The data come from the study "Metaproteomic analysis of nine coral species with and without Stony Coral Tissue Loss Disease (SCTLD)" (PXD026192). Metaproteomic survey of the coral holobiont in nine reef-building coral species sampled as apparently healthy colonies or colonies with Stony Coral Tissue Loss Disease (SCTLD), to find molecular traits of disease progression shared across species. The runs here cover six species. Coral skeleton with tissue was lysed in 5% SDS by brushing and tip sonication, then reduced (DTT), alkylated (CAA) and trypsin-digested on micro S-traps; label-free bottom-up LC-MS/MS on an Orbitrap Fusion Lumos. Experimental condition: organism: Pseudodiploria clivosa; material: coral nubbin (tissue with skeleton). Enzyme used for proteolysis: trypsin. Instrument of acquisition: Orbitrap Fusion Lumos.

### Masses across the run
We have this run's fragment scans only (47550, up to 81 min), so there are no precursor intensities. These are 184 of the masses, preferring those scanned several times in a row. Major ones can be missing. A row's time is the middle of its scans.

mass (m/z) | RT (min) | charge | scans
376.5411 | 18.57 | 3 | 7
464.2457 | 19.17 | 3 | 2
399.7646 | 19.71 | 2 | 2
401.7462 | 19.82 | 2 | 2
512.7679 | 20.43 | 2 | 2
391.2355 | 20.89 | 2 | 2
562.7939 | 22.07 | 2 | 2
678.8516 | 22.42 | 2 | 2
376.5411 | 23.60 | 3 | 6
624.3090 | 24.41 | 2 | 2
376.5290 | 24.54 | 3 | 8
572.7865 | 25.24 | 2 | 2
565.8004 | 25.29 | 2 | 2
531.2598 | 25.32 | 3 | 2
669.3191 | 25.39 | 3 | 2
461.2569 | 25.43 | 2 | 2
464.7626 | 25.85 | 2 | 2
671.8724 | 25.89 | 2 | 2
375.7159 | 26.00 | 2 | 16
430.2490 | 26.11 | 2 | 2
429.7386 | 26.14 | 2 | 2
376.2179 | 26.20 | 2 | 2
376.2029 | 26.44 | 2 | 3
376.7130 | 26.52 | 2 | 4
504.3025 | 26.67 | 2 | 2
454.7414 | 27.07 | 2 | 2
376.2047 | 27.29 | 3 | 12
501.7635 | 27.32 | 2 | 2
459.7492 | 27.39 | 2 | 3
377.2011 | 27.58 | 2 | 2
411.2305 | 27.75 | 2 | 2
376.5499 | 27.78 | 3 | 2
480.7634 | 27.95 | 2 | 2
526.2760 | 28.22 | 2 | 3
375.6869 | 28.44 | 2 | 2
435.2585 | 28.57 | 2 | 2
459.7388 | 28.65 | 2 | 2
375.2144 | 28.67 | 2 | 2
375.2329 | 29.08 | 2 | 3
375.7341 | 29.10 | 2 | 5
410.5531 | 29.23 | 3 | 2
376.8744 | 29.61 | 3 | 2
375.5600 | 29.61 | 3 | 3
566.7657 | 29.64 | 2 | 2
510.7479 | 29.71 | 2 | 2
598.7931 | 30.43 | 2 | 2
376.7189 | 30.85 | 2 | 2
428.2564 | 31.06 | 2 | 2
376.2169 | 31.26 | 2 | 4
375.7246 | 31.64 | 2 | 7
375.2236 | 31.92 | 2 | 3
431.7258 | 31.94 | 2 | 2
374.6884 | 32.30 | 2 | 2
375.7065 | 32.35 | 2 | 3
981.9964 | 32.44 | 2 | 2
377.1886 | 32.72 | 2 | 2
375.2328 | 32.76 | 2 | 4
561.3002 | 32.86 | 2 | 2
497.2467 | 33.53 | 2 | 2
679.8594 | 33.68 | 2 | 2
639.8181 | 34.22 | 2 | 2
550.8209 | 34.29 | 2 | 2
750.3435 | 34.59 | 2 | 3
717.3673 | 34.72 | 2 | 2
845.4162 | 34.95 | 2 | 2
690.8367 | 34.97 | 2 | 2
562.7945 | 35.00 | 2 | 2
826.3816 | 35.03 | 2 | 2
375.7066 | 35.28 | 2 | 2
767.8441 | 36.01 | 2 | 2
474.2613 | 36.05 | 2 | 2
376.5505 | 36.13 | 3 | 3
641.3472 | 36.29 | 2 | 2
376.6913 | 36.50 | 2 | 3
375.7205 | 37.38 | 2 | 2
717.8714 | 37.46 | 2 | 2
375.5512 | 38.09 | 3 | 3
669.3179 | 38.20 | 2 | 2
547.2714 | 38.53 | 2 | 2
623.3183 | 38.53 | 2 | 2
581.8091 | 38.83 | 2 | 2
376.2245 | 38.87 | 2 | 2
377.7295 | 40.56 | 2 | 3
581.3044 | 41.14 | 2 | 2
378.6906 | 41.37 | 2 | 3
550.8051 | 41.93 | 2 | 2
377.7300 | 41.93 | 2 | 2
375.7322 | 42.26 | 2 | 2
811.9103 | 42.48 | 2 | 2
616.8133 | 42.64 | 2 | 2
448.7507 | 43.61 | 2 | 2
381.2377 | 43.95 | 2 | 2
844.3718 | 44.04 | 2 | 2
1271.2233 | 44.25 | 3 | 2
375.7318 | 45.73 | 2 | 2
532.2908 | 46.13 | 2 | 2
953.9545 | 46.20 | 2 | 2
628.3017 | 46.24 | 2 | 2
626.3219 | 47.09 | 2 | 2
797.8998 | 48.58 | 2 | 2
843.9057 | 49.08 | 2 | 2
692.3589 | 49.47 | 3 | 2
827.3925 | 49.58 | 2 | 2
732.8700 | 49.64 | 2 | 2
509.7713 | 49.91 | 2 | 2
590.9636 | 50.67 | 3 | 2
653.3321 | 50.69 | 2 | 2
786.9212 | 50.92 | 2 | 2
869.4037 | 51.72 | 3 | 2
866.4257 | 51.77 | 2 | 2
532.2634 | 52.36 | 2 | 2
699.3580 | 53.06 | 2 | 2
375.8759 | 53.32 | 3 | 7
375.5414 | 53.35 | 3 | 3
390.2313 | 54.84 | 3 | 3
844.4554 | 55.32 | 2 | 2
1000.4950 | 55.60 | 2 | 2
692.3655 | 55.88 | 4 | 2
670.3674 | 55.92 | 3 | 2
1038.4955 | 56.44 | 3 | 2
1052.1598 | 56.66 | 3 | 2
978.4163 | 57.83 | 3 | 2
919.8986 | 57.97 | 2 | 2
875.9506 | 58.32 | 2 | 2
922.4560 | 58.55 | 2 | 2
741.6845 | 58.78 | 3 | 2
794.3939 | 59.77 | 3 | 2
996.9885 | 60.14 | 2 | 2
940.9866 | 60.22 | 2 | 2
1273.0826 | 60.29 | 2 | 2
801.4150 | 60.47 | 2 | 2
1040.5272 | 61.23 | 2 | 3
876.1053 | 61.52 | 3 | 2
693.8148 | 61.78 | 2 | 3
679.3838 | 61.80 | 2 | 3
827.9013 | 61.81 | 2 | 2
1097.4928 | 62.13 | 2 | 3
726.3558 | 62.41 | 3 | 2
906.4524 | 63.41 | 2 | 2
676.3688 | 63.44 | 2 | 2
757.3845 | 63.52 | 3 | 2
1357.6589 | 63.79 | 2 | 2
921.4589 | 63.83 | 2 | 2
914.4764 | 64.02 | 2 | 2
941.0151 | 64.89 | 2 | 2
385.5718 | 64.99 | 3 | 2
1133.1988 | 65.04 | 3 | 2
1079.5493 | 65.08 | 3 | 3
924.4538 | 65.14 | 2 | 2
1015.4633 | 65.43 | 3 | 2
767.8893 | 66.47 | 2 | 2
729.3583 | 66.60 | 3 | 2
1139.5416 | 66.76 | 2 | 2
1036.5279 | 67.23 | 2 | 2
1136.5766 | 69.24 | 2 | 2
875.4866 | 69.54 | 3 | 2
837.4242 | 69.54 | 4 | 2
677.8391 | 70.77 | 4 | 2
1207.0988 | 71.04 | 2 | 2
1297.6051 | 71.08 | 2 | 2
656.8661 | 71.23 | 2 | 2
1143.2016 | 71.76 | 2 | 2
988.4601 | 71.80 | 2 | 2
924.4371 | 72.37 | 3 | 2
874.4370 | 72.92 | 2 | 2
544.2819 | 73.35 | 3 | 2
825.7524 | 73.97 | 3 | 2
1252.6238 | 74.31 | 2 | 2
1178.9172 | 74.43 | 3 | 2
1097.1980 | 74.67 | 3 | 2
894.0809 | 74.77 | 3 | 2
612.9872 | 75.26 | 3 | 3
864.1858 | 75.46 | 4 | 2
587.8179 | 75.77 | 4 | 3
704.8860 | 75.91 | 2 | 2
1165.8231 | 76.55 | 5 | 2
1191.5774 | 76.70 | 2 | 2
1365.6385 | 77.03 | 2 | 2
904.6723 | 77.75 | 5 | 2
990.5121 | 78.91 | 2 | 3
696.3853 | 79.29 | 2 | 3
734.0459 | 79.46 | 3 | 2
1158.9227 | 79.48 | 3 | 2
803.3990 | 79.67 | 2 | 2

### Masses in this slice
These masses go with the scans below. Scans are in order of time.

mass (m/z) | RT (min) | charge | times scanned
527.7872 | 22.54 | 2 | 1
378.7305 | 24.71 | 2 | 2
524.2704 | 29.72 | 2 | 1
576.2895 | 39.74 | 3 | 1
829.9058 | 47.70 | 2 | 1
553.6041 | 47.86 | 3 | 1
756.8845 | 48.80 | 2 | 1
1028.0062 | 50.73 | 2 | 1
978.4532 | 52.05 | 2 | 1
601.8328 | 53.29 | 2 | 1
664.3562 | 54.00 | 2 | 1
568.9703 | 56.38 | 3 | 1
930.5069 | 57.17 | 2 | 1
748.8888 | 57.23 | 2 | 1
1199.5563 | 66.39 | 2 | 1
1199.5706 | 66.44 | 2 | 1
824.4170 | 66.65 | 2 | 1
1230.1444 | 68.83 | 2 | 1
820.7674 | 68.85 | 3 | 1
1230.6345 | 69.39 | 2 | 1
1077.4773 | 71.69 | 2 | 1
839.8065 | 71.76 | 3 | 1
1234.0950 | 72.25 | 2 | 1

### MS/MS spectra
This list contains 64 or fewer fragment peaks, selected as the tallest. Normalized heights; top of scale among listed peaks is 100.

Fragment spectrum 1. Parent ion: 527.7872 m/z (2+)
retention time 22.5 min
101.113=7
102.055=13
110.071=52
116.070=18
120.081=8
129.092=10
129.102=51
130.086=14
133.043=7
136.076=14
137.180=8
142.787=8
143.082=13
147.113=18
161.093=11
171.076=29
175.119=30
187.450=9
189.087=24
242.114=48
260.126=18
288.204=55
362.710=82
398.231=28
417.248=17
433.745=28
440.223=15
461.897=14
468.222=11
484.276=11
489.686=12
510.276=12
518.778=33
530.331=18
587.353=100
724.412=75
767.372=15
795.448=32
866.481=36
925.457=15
Top hit: STAAHGLEIR (prob. 99%)
Peaks accounted for: 102.055 is imm(E); 110.071 is imm(H); 143.082 is internal AA; 161.093 is a(2); 171.076 is b(2)-H2O; 175.119 is y(1); 189.087 is b(2); 242.114 is b(3)-H2O; 260.126 is b(3); 288.204 is y(2); 362.710 is y(6)++; 398.231 is y(7)++; 417.248 is y(3); 433.745 is y(8)++; 468.222 is b(5); 484.276 is y(9)++; 518.778 is parent-H2O++; 530.331 is y(4); 587.353 is y(5); 724.412 is y(6); 767.372 is b(8); 795.448 is y(7); 866.481 is y(8)

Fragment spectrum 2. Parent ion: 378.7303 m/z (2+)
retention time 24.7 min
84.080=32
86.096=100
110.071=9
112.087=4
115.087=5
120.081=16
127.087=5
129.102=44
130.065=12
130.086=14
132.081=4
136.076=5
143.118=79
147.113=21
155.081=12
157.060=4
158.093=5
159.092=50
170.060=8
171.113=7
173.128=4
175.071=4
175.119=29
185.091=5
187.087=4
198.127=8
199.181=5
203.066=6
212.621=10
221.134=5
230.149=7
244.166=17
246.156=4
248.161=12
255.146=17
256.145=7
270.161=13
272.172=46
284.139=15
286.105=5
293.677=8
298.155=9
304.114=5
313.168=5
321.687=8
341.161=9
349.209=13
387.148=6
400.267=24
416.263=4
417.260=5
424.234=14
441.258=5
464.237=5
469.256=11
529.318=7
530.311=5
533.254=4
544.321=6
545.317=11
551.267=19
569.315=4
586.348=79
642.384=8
Top hit: no confident match

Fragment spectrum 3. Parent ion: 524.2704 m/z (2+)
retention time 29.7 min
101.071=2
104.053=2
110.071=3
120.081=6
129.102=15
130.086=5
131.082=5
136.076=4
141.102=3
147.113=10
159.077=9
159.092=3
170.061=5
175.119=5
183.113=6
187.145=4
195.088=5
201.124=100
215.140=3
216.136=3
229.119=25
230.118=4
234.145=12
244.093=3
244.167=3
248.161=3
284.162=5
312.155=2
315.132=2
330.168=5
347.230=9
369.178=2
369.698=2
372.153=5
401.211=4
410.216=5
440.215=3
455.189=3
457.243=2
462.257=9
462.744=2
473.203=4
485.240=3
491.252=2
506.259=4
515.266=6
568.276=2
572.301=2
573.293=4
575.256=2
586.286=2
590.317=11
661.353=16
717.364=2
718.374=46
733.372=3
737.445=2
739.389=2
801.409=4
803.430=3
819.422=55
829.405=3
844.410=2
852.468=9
Top hit: DLTGAQN(deam)LSK (prob. 99%)
Peaks accounted for: 101.071 is imm(Q); 129.102 is y(1)-H2O; 130.086 is y(1)-NH3; 131.082 is internal TG-CO; 147.113 is y(1); 159.077 is internal TG; 187.145 is internal LT-CO; 201.124 is a(2); 215.140 is internal LT; 216.136 is y(2)-H2O; 229.119 is b(2); 234.145 is y(2); 244.093 is internal QN(deam); 312.155 is b(3)-H2O; 315.132 is internal AQN(deam); 330.168 is b(3); 347.230 is y(3); 369.178 is b(4)-H2O; 372.153 is internal GAQN(deam); 401.211 is y(8)-H2O++; 410.216 is y(8)++; 440.215 is b(5)-H2O; 462.257 is y(4); 515.266 is parent-H2O++; 568.276 is b(6)-H2O; 572.301 is y(5)-H2O; 573.293 is y(5)-NH3; 586.286 is b(6); 590.317 is y(5); 661.353 is y(6); 718.374 is y(7); 801.409 is y(8)-H2O; 819.422 is y(8)

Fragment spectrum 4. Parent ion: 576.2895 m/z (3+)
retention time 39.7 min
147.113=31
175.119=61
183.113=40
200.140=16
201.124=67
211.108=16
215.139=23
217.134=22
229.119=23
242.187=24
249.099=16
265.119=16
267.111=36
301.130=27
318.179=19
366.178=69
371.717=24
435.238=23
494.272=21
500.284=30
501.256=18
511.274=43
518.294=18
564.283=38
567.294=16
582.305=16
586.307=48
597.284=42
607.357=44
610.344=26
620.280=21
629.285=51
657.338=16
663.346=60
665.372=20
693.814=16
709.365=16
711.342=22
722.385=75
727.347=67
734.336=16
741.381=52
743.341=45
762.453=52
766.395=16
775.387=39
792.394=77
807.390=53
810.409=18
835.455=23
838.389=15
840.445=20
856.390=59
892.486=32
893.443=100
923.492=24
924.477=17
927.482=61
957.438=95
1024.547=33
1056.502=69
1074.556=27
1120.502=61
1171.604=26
Top hit: LKVEHYSE(me)YEM(ox)IR (prob. 60%); or something unlisted (prob. 40%)
Peaks accounted for: 175.119 is y(1); 242.187 is b(2); 366.178 is internal VEH; 435.238 is y(3); 494.272 is internal KVEH; 500.284 is y(4)-CH4SO; 564.283 is y(4); 597.284 is y(9)-CH4SO++; 607.357 is b(5); 620.280 is y(9)-H2O++; 629.285 is y(9)++; 663.346 is y(5)-CH4SO; 711.342 is y(11)-CH4SO++; 727.347 is y(5); 734.336 is y(11)-H2O++; 743.341 is y(11)++; 775.387 is y(12)-CH4SO++; 807.390 is y(12)++; 893.443 is y(7)-CH4SO; 957.438 is y(7); 1056.502 is y(8)-CH4SO; 1120.502 is y(8)

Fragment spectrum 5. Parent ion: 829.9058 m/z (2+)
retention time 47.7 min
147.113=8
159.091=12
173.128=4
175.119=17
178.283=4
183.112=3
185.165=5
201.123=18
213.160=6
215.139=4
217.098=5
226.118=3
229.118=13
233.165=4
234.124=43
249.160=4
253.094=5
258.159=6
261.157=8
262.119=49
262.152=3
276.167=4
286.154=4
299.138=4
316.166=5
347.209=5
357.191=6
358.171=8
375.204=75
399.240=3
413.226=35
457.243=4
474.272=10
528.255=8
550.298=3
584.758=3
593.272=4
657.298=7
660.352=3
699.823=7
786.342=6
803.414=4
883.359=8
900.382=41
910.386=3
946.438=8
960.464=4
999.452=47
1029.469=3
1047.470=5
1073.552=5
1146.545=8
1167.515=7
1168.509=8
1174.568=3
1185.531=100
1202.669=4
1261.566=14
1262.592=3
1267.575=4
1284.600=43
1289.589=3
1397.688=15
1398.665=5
Top hit: NFLVWVNEEDHTR (prob. 99%)
Peaks accounted for: 159.091 is imm(W); 175.119 is y(1); 185.165 is internal LV-CO; 213.160 is internal LV; 234.124 is a(2); 253.094 is internal DH; 258.159 is y(2)-H2O; 262.119 is b(2); 276.167 is y(2); 286.154 is internal VW; 347.209 is a(3); 357.191 is b(3)-H2O; 375.204 is b(3); 399.240 is internal LVW; 413.226 is y(3); 457.243 is b(4)-NH3; 474.272 is b(4); 528.255 is y(4); 584.758 is y(9)-NH3++; 593.272 is y(9)++; 657.298 is y(5); 660.352 is b(5); 786.342 is y(6); 883.359 is y(7)-NH3; 900.382 is y(7); 999.452 is y(8); 1167.515 is y(9)-H2O; 1168.509 is y(9)-NH3; 1185.531 is y(9); 1267.575 is y(10)-NH3; 1284.600 is y(10); 1397.688 is y(11)

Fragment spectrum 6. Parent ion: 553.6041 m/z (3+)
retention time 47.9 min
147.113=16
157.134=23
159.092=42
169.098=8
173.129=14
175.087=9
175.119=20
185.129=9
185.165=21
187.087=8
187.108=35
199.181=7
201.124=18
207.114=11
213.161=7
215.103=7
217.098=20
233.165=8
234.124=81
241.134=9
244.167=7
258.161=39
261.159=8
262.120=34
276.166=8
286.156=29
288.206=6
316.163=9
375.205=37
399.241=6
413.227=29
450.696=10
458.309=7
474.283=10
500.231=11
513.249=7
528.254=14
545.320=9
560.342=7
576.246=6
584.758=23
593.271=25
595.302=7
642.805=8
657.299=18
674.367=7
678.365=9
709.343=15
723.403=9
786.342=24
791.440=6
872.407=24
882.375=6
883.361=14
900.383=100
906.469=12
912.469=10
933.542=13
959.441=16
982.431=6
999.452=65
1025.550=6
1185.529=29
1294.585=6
Same neutral mass as scan 5, at another charge and at about the same time. Recurring here: scan 5's y(3), y(4), y(5), y(6), y(7), y(8), y(9) and y(9)++.
Top hit: NFLVWVNEEDHTR (prob. 99%)
Peaks accounted for: 159.092 is imm(W); 175.119 is y(1); 185.165 is internal LV-CO; 213.161 is internal LV; 233.165 is internal FL-CO; 234.124 is a(2); 258.161 is y(2)-H2O; 261.159 is internal FL; 262.120 is b(2); 276.166 is y(2); 286.156 is internal VW; 375.205 is b(3); 399.241 is internal LVW; 413.227 is y(3); 450.696 is y(7)++; 500.231 is y(8)++; 528.254 is y(4); 584.758 is y(9)-NH3++; 593.271 is y(9)++; 642.805 is y(10)++; 657.299 is y(5); 786.342 is y(6); 882.375 is y(7)-H2O; 883.361 is y(7)-NH3; 900.383 is y(7); 982.431 is y(8)-NH3; 999.452 is y(8); 1185.529 is y(9)

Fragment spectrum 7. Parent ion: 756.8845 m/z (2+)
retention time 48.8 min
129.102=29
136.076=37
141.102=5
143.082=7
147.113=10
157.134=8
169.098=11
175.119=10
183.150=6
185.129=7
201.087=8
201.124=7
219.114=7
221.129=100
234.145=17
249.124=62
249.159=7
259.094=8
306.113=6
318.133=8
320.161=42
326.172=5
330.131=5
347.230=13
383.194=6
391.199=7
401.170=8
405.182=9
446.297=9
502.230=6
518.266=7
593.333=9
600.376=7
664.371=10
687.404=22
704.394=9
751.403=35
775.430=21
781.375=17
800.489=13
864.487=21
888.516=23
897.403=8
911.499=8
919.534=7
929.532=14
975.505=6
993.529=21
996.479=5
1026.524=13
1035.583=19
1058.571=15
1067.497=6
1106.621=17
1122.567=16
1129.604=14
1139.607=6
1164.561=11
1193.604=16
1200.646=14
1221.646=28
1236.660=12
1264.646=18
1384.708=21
Top hit: TFAAEEISAM(ox)VLSK (prob. 99%)
Peaks accounted for: 129.102 is y(1)-H2O; 143.082 is internal AA; 147.113 is y(1); 201.087 is internal AE; 201.124 is internal IS; 219.114 is internal FA; 221.129 is a(2); 234.145 is y(2); 249.124 is b(2); 259.094 is internal EE; 306.113 is internal SAM(ox); 320.161 is b(3); 330.131 is internal AEE; 347.230 is y(3); 391.199 is b(4); 401.170 is internal AAEE; 405.182 is internal SAM(ox)V; 446.297 is y(4); 502.230 is b(5)-H2O; 593.333 is y(5); 600.376 is y(6)-CH4SO; 664.371 is y(6); 687.404 is y(7)-CH4SO; 751.403 is y(7); 800.489 is y(8)-CH4SO; 864.487 is y(8); 929.532 is y(9)-CH4SO; 993.529 is y(9); 1058.571 is y(10)-CH4SO; 1122.567 is y(10); 1193.604 is y(11); 1200.646 is y(12)-CH4SO; 1264.646 is y(12)

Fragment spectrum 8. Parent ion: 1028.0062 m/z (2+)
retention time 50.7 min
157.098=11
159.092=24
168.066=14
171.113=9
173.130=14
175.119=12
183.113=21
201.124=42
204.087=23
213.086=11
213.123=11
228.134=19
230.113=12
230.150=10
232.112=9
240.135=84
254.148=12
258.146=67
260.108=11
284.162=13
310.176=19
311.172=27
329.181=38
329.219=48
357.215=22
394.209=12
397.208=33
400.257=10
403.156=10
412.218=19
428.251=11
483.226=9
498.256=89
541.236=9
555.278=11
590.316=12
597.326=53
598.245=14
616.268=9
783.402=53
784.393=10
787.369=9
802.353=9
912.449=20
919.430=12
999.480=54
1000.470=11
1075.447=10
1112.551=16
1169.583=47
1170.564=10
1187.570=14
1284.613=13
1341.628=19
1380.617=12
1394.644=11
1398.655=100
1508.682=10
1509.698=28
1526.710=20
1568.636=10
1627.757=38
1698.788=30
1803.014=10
Top hit: VTGVATQGGDGLSEWVTSYK (prob. 99%)
Peaks accounted for: 157.098 is internal GV; 159.092 is imm(W); 171.113 is internal VA; 173.130 is a(2); 183.113 is b(2)-H2O; 201.124 is b(2); 228.134 is internal GVA; 230.113 is internal TQ; 230.150 is a(3); 240.135 is b(3)-H2O; 258.146 is b(3); 310.176 is y(2); 329.181 is internal TGVA; 329.219 is a(4); 357.215 is b(4); 397.208 is y(3); 400.257 is a(5); 428.251 is b(5); 498.256 is y(4); 597.326 is y(5); 783.402 is y(6); 912.449 is y(7); 919.430 is y(18)-NH3++; 999.480 is y(8); 1112.551 is y(9); 1169.583 is y(10); 1284.613 is y(11); 1341.628 is y(12); 1398.655 is y(13); 1509.698 is y(14)-NH3; 1526.710 is y(14); 1627.757 is y(15); 1698.788 is y(16)

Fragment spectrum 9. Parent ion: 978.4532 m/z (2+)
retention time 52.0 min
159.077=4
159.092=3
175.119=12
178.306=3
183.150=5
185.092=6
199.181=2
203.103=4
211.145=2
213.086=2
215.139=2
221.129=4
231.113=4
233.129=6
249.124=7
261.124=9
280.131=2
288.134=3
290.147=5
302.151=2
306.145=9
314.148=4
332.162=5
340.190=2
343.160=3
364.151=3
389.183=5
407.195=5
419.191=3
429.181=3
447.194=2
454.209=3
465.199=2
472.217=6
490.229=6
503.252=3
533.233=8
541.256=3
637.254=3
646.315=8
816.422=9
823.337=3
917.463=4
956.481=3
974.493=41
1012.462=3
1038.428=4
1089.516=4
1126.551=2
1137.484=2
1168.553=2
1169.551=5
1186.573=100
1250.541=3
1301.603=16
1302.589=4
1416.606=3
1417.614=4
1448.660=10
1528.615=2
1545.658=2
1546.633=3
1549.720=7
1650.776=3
Top hit: unidentified

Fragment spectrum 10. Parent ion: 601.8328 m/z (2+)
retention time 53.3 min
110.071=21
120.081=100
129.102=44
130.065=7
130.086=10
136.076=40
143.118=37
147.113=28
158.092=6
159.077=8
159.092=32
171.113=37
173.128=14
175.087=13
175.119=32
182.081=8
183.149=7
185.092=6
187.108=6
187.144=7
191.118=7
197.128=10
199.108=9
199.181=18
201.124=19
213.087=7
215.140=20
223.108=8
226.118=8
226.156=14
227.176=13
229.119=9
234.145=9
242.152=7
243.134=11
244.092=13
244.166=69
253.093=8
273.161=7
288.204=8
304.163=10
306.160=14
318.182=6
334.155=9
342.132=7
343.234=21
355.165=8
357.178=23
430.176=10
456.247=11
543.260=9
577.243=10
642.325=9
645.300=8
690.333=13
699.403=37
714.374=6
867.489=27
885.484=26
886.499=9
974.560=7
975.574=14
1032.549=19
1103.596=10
Top hit: VAFWNEIVPK (prob. 99%)
Peaks accounted for: 120.081 is imm(F); 129.102 is y(1)-H2O; 130.086 is y(1)-NH3; 143.118 is a(2); 147.113 is y(1); 159.092 is imm(W); 171.113 is b(2); 197.128 is internal VP; 215.140 is internal EI-CO; 226.156 is y(2)-H2O; 243.134 is internal EI; 244.092 is internal NE; 244.166 is y(2); 306.160 is internal FW-CO; 318.182 is b(3); 334.155 is internal FW; 343.234 is y(3); 357.178 is internal NEI; 430.176 is internal WNE; 456.247 is internal NEIV; 543.260 is internal WNEI; 577.243 is internal FWNE; 699.403 is y(6); 885.484 is y(7); 1032.549 is y(8); 1103.596 is y(9)

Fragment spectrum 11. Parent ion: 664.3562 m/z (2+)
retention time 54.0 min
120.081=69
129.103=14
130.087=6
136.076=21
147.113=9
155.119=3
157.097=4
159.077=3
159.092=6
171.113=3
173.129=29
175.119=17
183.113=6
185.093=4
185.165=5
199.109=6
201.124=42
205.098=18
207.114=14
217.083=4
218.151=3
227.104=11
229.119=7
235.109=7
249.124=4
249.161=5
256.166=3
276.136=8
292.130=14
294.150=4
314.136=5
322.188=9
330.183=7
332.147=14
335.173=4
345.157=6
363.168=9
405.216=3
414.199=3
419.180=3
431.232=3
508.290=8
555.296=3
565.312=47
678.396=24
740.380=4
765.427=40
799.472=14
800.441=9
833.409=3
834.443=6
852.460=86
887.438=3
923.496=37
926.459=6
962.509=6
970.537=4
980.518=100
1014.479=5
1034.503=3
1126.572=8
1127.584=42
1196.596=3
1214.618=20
Top hit: LSFGASSLGSVFR (prob. 99%)
Peaks accounted for: 120.081 is imm(F); 159.077 is internal AS; 171.113 is internal LG; 173.129 is a(2); 175.119 is y(1); 183.113 is b(2)-H2O; 201.124 is b(2); 205.098 is internal FG; 207.114 is internal SF-CO; 235.109 is internal SF; 276.136 is internal FGA; 292.130 is internal SFG; 322.188 is y(2); 330.183 is b(3)-H2O; 363.168 is internal SFGA; 405.216 is b(4); 508.290 is y(4); 555.296 is y(11)-H2O++; 565.312 is y(5); 678.396 is y(6); 765.427 is y(7); 834.443 is y(8)-H2O; 852.460 is y(8); 923.496 is y(9); 962.509 is y(10)-H2O; 980.518 is y(10); 1127.584 is y(11); 1214.618 is y(12)

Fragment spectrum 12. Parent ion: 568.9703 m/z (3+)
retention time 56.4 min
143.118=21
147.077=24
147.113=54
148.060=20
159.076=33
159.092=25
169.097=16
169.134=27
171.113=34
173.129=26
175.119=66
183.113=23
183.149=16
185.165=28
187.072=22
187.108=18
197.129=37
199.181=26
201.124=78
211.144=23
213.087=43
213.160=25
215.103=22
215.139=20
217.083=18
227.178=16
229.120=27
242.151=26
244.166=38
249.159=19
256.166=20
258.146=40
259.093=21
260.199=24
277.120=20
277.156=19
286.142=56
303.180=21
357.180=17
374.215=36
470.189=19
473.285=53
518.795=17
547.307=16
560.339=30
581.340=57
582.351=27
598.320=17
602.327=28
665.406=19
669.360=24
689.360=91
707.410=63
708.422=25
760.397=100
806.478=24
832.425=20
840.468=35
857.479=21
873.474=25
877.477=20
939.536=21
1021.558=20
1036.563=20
Top hit: ADVIQAAYLASEVAQR (prob. 99%)
Peaks accounted for: 159.076 is a(2); 175.119 is y(1); 187.072 is b(2); 258.146 is a(3); 286.142 is b(3); 303.180 is y(2); 374.215 is y(3); 473.285 is y(4); 598.320 is b(6); 602.327 is y(5); 669.360 is b(7); 689.360 is y(6); 760.397 is y(7); 832.425 is b(8); 873.474 is y(8)

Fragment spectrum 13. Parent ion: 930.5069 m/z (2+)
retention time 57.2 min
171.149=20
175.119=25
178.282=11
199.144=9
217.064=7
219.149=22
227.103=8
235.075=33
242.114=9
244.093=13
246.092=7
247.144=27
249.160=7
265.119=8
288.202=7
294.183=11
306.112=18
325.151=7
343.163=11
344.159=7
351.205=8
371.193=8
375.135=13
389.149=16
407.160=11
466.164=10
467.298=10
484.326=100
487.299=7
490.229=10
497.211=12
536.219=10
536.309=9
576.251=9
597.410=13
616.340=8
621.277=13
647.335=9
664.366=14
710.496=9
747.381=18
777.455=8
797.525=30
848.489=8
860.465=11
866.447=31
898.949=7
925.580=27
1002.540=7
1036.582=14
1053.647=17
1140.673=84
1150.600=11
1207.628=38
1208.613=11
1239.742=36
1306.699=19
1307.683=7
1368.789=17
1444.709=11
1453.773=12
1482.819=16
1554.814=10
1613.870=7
Top hit: VFMNEVSQQSLIPVIR (prob. 99%)
Peaks accounted for: 175.119 is y(1); 219.149 is a(2); 244.093 is internal NE; 246.092 is internal MN; 247.144 is b(2); 288.202 is y(2); 325.151 is internal NEV-H2O; 343.163 is internal NEV; 344.159 is internal SQQ; 375.135 is internal MNE; 467.298 is y(4)-NH3; 484.326 is y(4); 597.410 is y(5); 621.277 is b(5); 710.496 is y(6); 797.525 is y(7); 925.580 is y(8); 1053.647 is y(9); 1140.673 is y(10); 1239.742 is y(11); 1368.789 is y(12); 1482.819 is y(13); 1554.814 is b(14)-H2O; 1613.870 is y(14)

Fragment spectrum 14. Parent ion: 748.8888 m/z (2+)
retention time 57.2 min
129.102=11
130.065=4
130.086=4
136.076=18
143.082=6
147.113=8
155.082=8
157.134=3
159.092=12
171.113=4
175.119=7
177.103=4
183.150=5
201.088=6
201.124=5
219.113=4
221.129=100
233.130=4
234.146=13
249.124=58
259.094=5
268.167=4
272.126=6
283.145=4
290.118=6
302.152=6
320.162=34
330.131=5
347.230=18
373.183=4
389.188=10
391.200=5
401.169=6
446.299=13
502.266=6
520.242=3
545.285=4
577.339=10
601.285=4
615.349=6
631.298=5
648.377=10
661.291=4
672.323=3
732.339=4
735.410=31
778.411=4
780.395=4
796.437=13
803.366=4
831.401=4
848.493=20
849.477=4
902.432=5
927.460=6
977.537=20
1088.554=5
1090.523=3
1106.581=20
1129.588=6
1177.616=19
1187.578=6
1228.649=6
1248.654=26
Compared with scan 7, the neutral mass is about 15.99 Da lighter. Shared peaks include scan 7's b(2), b(3), b(4), y(1), y(2), y(3) and y(4). Shifted by that mass: scan 7's y(5) to 577.339, y(6) to 648.377, y(7) to 735.410, y(8) to 848.493, y(9) to 977.537.
Top hit: TFAAEEISAMVLSK (prob. 99%)
Peaks accounted for: 129.102 is y(1)-H2O; 130.086 is y(1)-NH3; 143.082 is internal AA; 147.113 is y(1); 201.088 is internal AE; 201.124 is internal IS; 219.113 is internal FA; 221.129 is a(2); 234.146 is y(2); 249.124 is b(2); 259.094 is internal EE; 272.126 is internal AAE; 290.118 is internal SAM; 302.152 is b(3)-H2O; 320.162 is b(3); 330.131 is internal AEE; 347.230 is y(3); 389.188 is internal SAMV; 391.200 is b(4); 401.169 is internal AAEE; 446.299 is y(4); 520.242 is b(5); 545.285 is y(10)-NH3++; 577.339 is y(5); 648.377 is y(6); 735.410 is y(7); 848.493 is y(8); 902.432 is b(9)-H2O; 977.537 is y(9); 1106.581 is y(10); 1177.616 is y(11); 1248.654 is y(12)

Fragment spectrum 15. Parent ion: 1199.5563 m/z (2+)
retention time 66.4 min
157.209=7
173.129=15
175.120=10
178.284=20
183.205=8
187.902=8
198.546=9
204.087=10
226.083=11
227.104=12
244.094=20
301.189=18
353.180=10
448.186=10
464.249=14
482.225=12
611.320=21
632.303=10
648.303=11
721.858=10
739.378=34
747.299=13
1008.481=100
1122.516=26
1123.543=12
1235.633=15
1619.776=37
Top hit: SLNEFGMPWTLNPGDGAFYGPK (prob. 90%)
Peaks accounted for: 173.129 is a(2); 226.083 is internal NE-H2O; 244.094 is internal NE; 301.189 is y(3); 448.186 is internal NEFG; 464.249 is y(4); 611.320 is y(5); 648.303 is b(6); 739.378 is y(7); 1008.481 is y(10); 1122.516 is y(11); 1619.776 is y(15)

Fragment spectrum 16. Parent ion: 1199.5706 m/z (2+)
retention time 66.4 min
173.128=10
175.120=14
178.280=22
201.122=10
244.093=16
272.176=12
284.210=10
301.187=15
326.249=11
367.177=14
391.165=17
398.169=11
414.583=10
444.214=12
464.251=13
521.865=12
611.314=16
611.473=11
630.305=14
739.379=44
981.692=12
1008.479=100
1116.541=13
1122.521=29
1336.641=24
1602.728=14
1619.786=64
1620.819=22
Same precursor as scan 15 and at about the same time. Recurring here: scan 15's y(3), y(4), y(5), y(7), y(10), y(11) and y(15).
Top hit: SLNEFGMPWTLNPGDGAFYGPK (prob. 90%)
Peaks accounted for: 173.128 is a(2); 201.122 is b(2); 244.093 is internal NE; 301.187 is y(3); 391.165 is internal NEF; 398.169 is internal PGDGA; 444.214 is b(4); 464.251 is y(4); 611.314 is y(5); 739.379 is y(7); 1008.479 is y(10); 1122.521 is y(11); 1336.641 is y(13); 1619.786 is y(15)

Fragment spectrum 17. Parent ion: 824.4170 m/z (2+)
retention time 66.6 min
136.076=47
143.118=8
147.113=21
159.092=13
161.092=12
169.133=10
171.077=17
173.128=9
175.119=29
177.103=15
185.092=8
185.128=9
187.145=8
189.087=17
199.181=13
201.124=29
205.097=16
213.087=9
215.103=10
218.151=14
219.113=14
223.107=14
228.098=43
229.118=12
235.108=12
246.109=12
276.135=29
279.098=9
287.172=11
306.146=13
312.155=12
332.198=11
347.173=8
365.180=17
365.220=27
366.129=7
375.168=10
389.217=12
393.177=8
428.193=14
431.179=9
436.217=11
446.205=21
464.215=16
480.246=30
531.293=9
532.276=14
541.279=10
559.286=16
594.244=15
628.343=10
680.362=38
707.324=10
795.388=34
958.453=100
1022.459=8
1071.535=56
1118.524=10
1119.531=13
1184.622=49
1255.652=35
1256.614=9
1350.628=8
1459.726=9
Top hit: STGFALIYDSLDFAK (prob. 99%)
Peaks accounted for: 136.076 is imm(Y); 147.113 is y(1); 161.092 is a(2); 171.077 is b(2)-H2O; 177.103 is internal GF-CO; 185.128 is internal AL; 189.087 is b(2); 201.124 is y(2)-NH3; 205.097 is internal GF; 218.151 is y(2); 219.113 is internal FA; 228.098 is b(3)-H2O; 229.118 is internal LD; 246.109 is b(3); 276.135 is internal GFA; 279.098 is internal YD; 306.146 is internal TGF; 332.198 is internal FAL; 365.180 is a(4); 365.220 is y(3); 366.129 is internal YDS; 375.168 is b(4)-H2O; 389.217 is internal GFAL; 393.177 is b(4); 431.179 is internal DSLD; 436.217 is a(5); 446.205 is b(5)-H2O; 464.215 is b(5); 480.246 is y(4); 559.286 is b(6)-H2O; 680.362 is y(6); 795.388 is y(7); 958.453 is y(8); 1071.535 is y(9); 1184.622 is y(10); 1255.652 is y(11)

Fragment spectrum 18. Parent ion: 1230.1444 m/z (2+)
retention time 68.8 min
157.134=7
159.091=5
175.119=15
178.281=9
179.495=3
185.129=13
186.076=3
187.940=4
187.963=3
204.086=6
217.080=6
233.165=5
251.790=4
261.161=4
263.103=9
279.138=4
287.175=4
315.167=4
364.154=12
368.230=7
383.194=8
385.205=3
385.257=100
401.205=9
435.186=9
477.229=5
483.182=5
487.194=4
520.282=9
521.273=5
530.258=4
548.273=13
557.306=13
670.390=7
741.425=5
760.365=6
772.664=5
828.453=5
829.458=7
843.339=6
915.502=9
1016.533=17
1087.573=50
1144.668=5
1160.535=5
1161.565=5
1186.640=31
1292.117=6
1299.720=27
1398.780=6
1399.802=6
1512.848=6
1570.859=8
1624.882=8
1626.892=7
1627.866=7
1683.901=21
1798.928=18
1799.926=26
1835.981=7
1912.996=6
Top hit: AITDFIDGGGNVLVATSSAIGDPIR (prob. 99%)
Peaks accounted for: 157.134 is a(2); 175.119 is y(1); 185.129 is b(2); 217.080 is internal TD; 233.165 is internal FI-CO; 261.161 is internal FI; 263.103 is internal DF; 368.230 is y(3)-NH3; 383.194 is b(4)-H2O; 385.257 is y(3); 401.205 is b(4); 530.258 is b(5)-H2O; 548.273 is b(5); 557.306 is y(5); 670.390 is y(6); 741.425 is y(7); 828.453 is y(8); 915.502 is y(9); 1016.533 is y(10); 1087.573 is y(11); 1160.535 is b(12); 1186.640 is y(12); 1299.720 is y(13); 1398.780 is y(14); 1512.848 is y(15); 1626.892 is y(17); 1683.901 is y(18); 1798.928 is y(19); 1799.926 is y(19) isotope

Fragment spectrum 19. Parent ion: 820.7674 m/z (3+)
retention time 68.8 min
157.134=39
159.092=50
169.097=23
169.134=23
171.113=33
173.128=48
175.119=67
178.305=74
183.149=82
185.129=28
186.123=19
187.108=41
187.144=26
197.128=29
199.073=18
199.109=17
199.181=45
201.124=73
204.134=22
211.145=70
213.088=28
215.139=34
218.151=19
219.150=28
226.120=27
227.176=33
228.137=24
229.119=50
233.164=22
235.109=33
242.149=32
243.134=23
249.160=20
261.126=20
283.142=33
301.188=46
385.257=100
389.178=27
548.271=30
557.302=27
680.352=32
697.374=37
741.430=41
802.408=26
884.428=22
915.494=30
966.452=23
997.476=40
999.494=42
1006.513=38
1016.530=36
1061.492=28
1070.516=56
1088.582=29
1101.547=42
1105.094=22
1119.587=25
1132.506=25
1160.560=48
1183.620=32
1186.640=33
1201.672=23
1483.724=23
Top hit: AITDFIDGGGNVLVATSSAIGDPIR at M+1 (prob. 90%)
Peaks accounted for: 157.134 is a(2); 175.119 is y(1); 185.129 is b(2); 242.149 is internal AIG; 385.257 is y(3); 548.271 is b(5); 557.302 is y(5); 741.430 is y(7); 915.494 is y(9); 1016.530 is y(10); 1061.492 is b(11); 1160.560 is b(12); 1186.640 is y(12)

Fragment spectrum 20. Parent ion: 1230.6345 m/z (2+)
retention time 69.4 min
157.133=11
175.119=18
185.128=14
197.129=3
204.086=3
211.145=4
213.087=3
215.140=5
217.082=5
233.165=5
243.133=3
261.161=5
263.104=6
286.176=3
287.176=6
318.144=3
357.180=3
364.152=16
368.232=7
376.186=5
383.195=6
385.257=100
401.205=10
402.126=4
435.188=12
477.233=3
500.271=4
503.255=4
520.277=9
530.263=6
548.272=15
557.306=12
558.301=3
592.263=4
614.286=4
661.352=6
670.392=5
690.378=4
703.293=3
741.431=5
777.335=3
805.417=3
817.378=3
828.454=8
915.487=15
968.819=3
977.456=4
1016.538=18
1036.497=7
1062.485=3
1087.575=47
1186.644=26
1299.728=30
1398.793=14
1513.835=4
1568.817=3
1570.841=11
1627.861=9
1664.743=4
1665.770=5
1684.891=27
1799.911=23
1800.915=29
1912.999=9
Against scan 18, this peptide measures about 0.98 Da heavier. Shared peaks include scan 18's y(7), y(8), y(9), y(10), y(11), y(12), y(13) and y(14). Moved by the same mass: scan 18's y(15) to 1513.835, y(17) to 1627.861, y(18) to 1684.891, y(19) to 1799.911.
Top hit: AITDFIDGGGN(deam)VLVATSSAIGDPIR (prob. 99%)
Peaks accounted for: 157.133 is a(2); 175.119 is y(1); 185.128 is b(2); 197.129 is internal IT-H2O; 211.145 is internal PI; 213.087 is internal DP; 215.140 is internal IT; 217.082 is internal TD; 233.165 is internal FI-CO; 261.161 is internal FI; 263.104 is internal DF; 286.176 is b(3); 357.180 is internal AIGD; 364.152 is internal TDF; 368.232 is y(3)-NH3; 376.186 is internal DFI; 383.195 is b(4)-H2O; 385.257 is y(3); 401.205 is b(4); 477.233 is internal ITDF; 520.277 is a(5); 530.263 is b(5)-H2O; 548.272 is b(5); 557.306 is y(5); 661.352 is b(6); 670.392 is y(6); 741.431 is y(7); 828.454 is y(8); 915.487 is y(9); 1016.538 is y(10); 1062.485 is b(11); 1087.575 is y(11); 1186.644 is y(12); 1299.728 is y(13); 1398.793 is y(14); 1513.835 is y(15); 1570.841 is y(16); 1627.861 is y(17); 1684.891 is y(18); 1799.911 is y(19); 1800.915 is y(19) isotope; 1912.999 is y(20)

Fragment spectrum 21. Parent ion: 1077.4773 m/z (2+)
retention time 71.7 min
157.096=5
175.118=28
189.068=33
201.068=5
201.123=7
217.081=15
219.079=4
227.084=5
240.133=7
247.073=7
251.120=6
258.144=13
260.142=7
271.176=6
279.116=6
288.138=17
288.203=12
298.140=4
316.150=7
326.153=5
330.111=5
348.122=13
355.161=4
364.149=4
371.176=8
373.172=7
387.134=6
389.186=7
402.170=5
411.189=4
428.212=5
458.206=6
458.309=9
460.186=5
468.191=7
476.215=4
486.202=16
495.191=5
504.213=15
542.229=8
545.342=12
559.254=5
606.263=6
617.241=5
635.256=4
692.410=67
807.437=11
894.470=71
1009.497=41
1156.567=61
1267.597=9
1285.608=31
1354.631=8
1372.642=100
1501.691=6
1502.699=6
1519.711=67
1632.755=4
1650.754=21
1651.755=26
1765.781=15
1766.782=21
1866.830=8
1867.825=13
Top hit: MGVTDMFNEYKADFSGITAG (prob. 90%)
Peaks accounted for: 189.068 is b(2); 240.133 is internal GVT-H2O; 258.144 is internal GVT; 260.142 is a(3); 288.138 is b(3); 298.140 is internal VTD-H2O; 316.150 is internal VTD; 330.111 is internal TDM-H2O; 348.122 is internal TDM; 371.176 is b(4)-H2O; 373.172 is internal GVTD; 389.186 is b(4); 486.202 is b(5)-H2O; 495.191 is internal TDMF; 504.213 is b(5); 617.241 is b(6)-H2O; 635.256 is b(6); 1354.631 is y(13)-H2O; 1372.642 is y(13); 1501.691 is y(14)-H2O; 1502.699 is y(14)-H2O isotope; 1519.711 is y(14); 1632.755 is y(15)-H2O; 1650.754 is y(15); 1651.755 is y(15) isotope; 1765.781 is y(16); 1766.782 is y(16) isotope; 1866.830 is y(17); 1867.825 is y(17) isotope

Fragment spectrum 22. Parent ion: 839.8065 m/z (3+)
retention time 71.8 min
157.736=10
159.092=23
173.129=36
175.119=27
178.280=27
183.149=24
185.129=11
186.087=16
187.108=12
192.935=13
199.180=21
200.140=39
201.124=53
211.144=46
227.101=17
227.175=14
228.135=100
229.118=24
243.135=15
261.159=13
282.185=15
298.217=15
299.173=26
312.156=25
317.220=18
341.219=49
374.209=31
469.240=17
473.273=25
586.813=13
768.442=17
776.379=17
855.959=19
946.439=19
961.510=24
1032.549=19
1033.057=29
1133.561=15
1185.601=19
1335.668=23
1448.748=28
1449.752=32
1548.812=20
Top hit: INLIAAPLYVITTTTLDRDDGLK at M+1 (prob. 90%)
Peaks accounted for: 200.140 is a(2); 228.135 is b(2); 317.220 is y(3); 341.219 is b(3); 374.209 is internal PLY; 473.273 is internal PLYV; 855.959 is y(15)++; 1032.549 is y(9); 1133.561 is y(10); 1335.668 is y(12); 1448.748 is y(13); 1449.752 is y(13) isotope

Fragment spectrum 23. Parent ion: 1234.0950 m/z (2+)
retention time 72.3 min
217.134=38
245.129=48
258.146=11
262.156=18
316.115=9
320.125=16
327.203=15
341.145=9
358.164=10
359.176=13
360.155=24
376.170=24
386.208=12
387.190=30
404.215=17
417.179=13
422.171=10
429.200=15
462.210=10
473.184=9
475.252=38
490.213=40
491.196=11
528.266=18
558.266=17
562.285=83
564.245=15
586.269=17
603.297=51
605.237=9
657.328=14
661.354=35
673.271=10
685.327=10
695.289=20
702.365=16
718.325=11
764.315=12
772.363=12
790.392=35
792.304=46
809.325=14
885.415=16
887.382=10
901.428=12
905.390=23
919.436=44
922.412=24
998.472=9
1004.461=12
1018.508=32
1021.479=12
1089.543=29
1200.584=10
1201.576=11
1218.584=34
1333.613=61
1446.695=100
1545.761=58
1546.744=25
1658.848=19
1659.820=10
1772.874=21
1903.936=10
Top hit: GFDPFMNLVLDEAVEEVSAQEK (prob. 99%)
Peaks accounted for: 217.134 is internal PF-CO; 245.129 is internal PF; 258.146 is y(2)-H2O; 316.115 is internal DEA; 320.125 is b(3); 327.203 is internal NLV; 358.164 is internal LDE; 359.176 is internal MNL; 360.155 is internal FDP; 376.170 is internal PFM; 386.208 is y(3)-H2O; 387.190 is y(3)-NH3; 404.215 is y(3); 417.179 is b(4); 429.200 is internal LDEA; 475.252 is y(4); 490.213 is internal PFMN; 491.196 is internal DPFM; 562.285 is y(5); 564.245 is b(5); 603.297 is internal PFMNL; 661.354 is y(6); 695.289 is b(6); 702.365 is internal PFMNLV; 790.392 is y(7); 792.304 is b(7)-NH3; 809.325 is b(7); 901.428 is y(8)-H2O; 905.390 is b(8)-NH3; 919.436 is y(8); 922.412 is b(8); 1004.461 is b(9)-NH3; 1018.508 is y(9); 1021.479 is b(9); 1089.543 is y(10); 1200.584 is y(11)-H2O; 1218.584 is y(11); 1333.613 is y(12); 1446.695 is y(13); 1545.761 is y(14); 1658.848 is y(15); 1772.874 is y(16); 1903.936 is y(17)

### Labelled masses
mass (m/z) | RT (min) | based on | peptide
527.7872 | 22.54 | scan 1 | STAAHGLEIR
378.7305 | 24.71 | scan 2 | unknown
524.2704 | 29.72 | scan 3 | DLTGAQN(deam)LSK
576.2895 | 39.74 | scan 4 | LKVEHYSE(me)YEM(ox)IR (uncertain)
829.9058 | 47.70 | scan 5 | NFLVWVNEEDHTR
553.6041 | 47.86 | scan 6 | NFLVWVNEEDHTR
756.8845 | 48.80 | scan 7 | TFAAEEISAM(ox)VLSK
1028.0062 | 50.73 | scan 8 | VTGVATQGGDGLSEWVTSYK
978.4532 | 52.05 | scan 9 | unknown
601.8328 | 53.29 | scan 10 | VAFWNEIVPK
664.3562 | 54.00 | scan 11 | LSFGASSLGSVFR
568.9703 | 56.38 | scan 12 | ADVIQAAYLASEVAQR
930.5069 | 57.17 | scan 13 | VFMNEVSQQSLIPVIR
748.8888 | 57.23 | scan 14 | TFAAEEISAMVLSK
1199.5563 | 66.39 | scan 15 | SLNEFGMPWTLNPGDGAFYGPK
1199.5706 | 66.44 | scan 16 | SLNEFGMPWTLNPGDGAFYGPK
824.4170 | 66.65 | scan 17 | STGFALIYDSLDFAK
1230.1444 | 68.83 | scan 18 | AITDFIDGGGNVLVATSSAIGDPIR
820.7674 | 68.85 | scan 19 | AITDFIDGGGNVLVATSSAIGDPIR at M+1
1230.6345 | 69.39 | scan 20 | AITDFIDGGGN(deam)VLVATSSAIGDPIR
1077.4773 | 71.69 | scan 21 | MGVTDMFNEYKADFSGITAG
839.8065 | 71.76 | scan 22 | INLIAAPLYVITTTTLDRDDGLK at M+1
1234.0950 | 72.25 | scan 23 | GFDPFMNLVLDEAVEEVSAQEK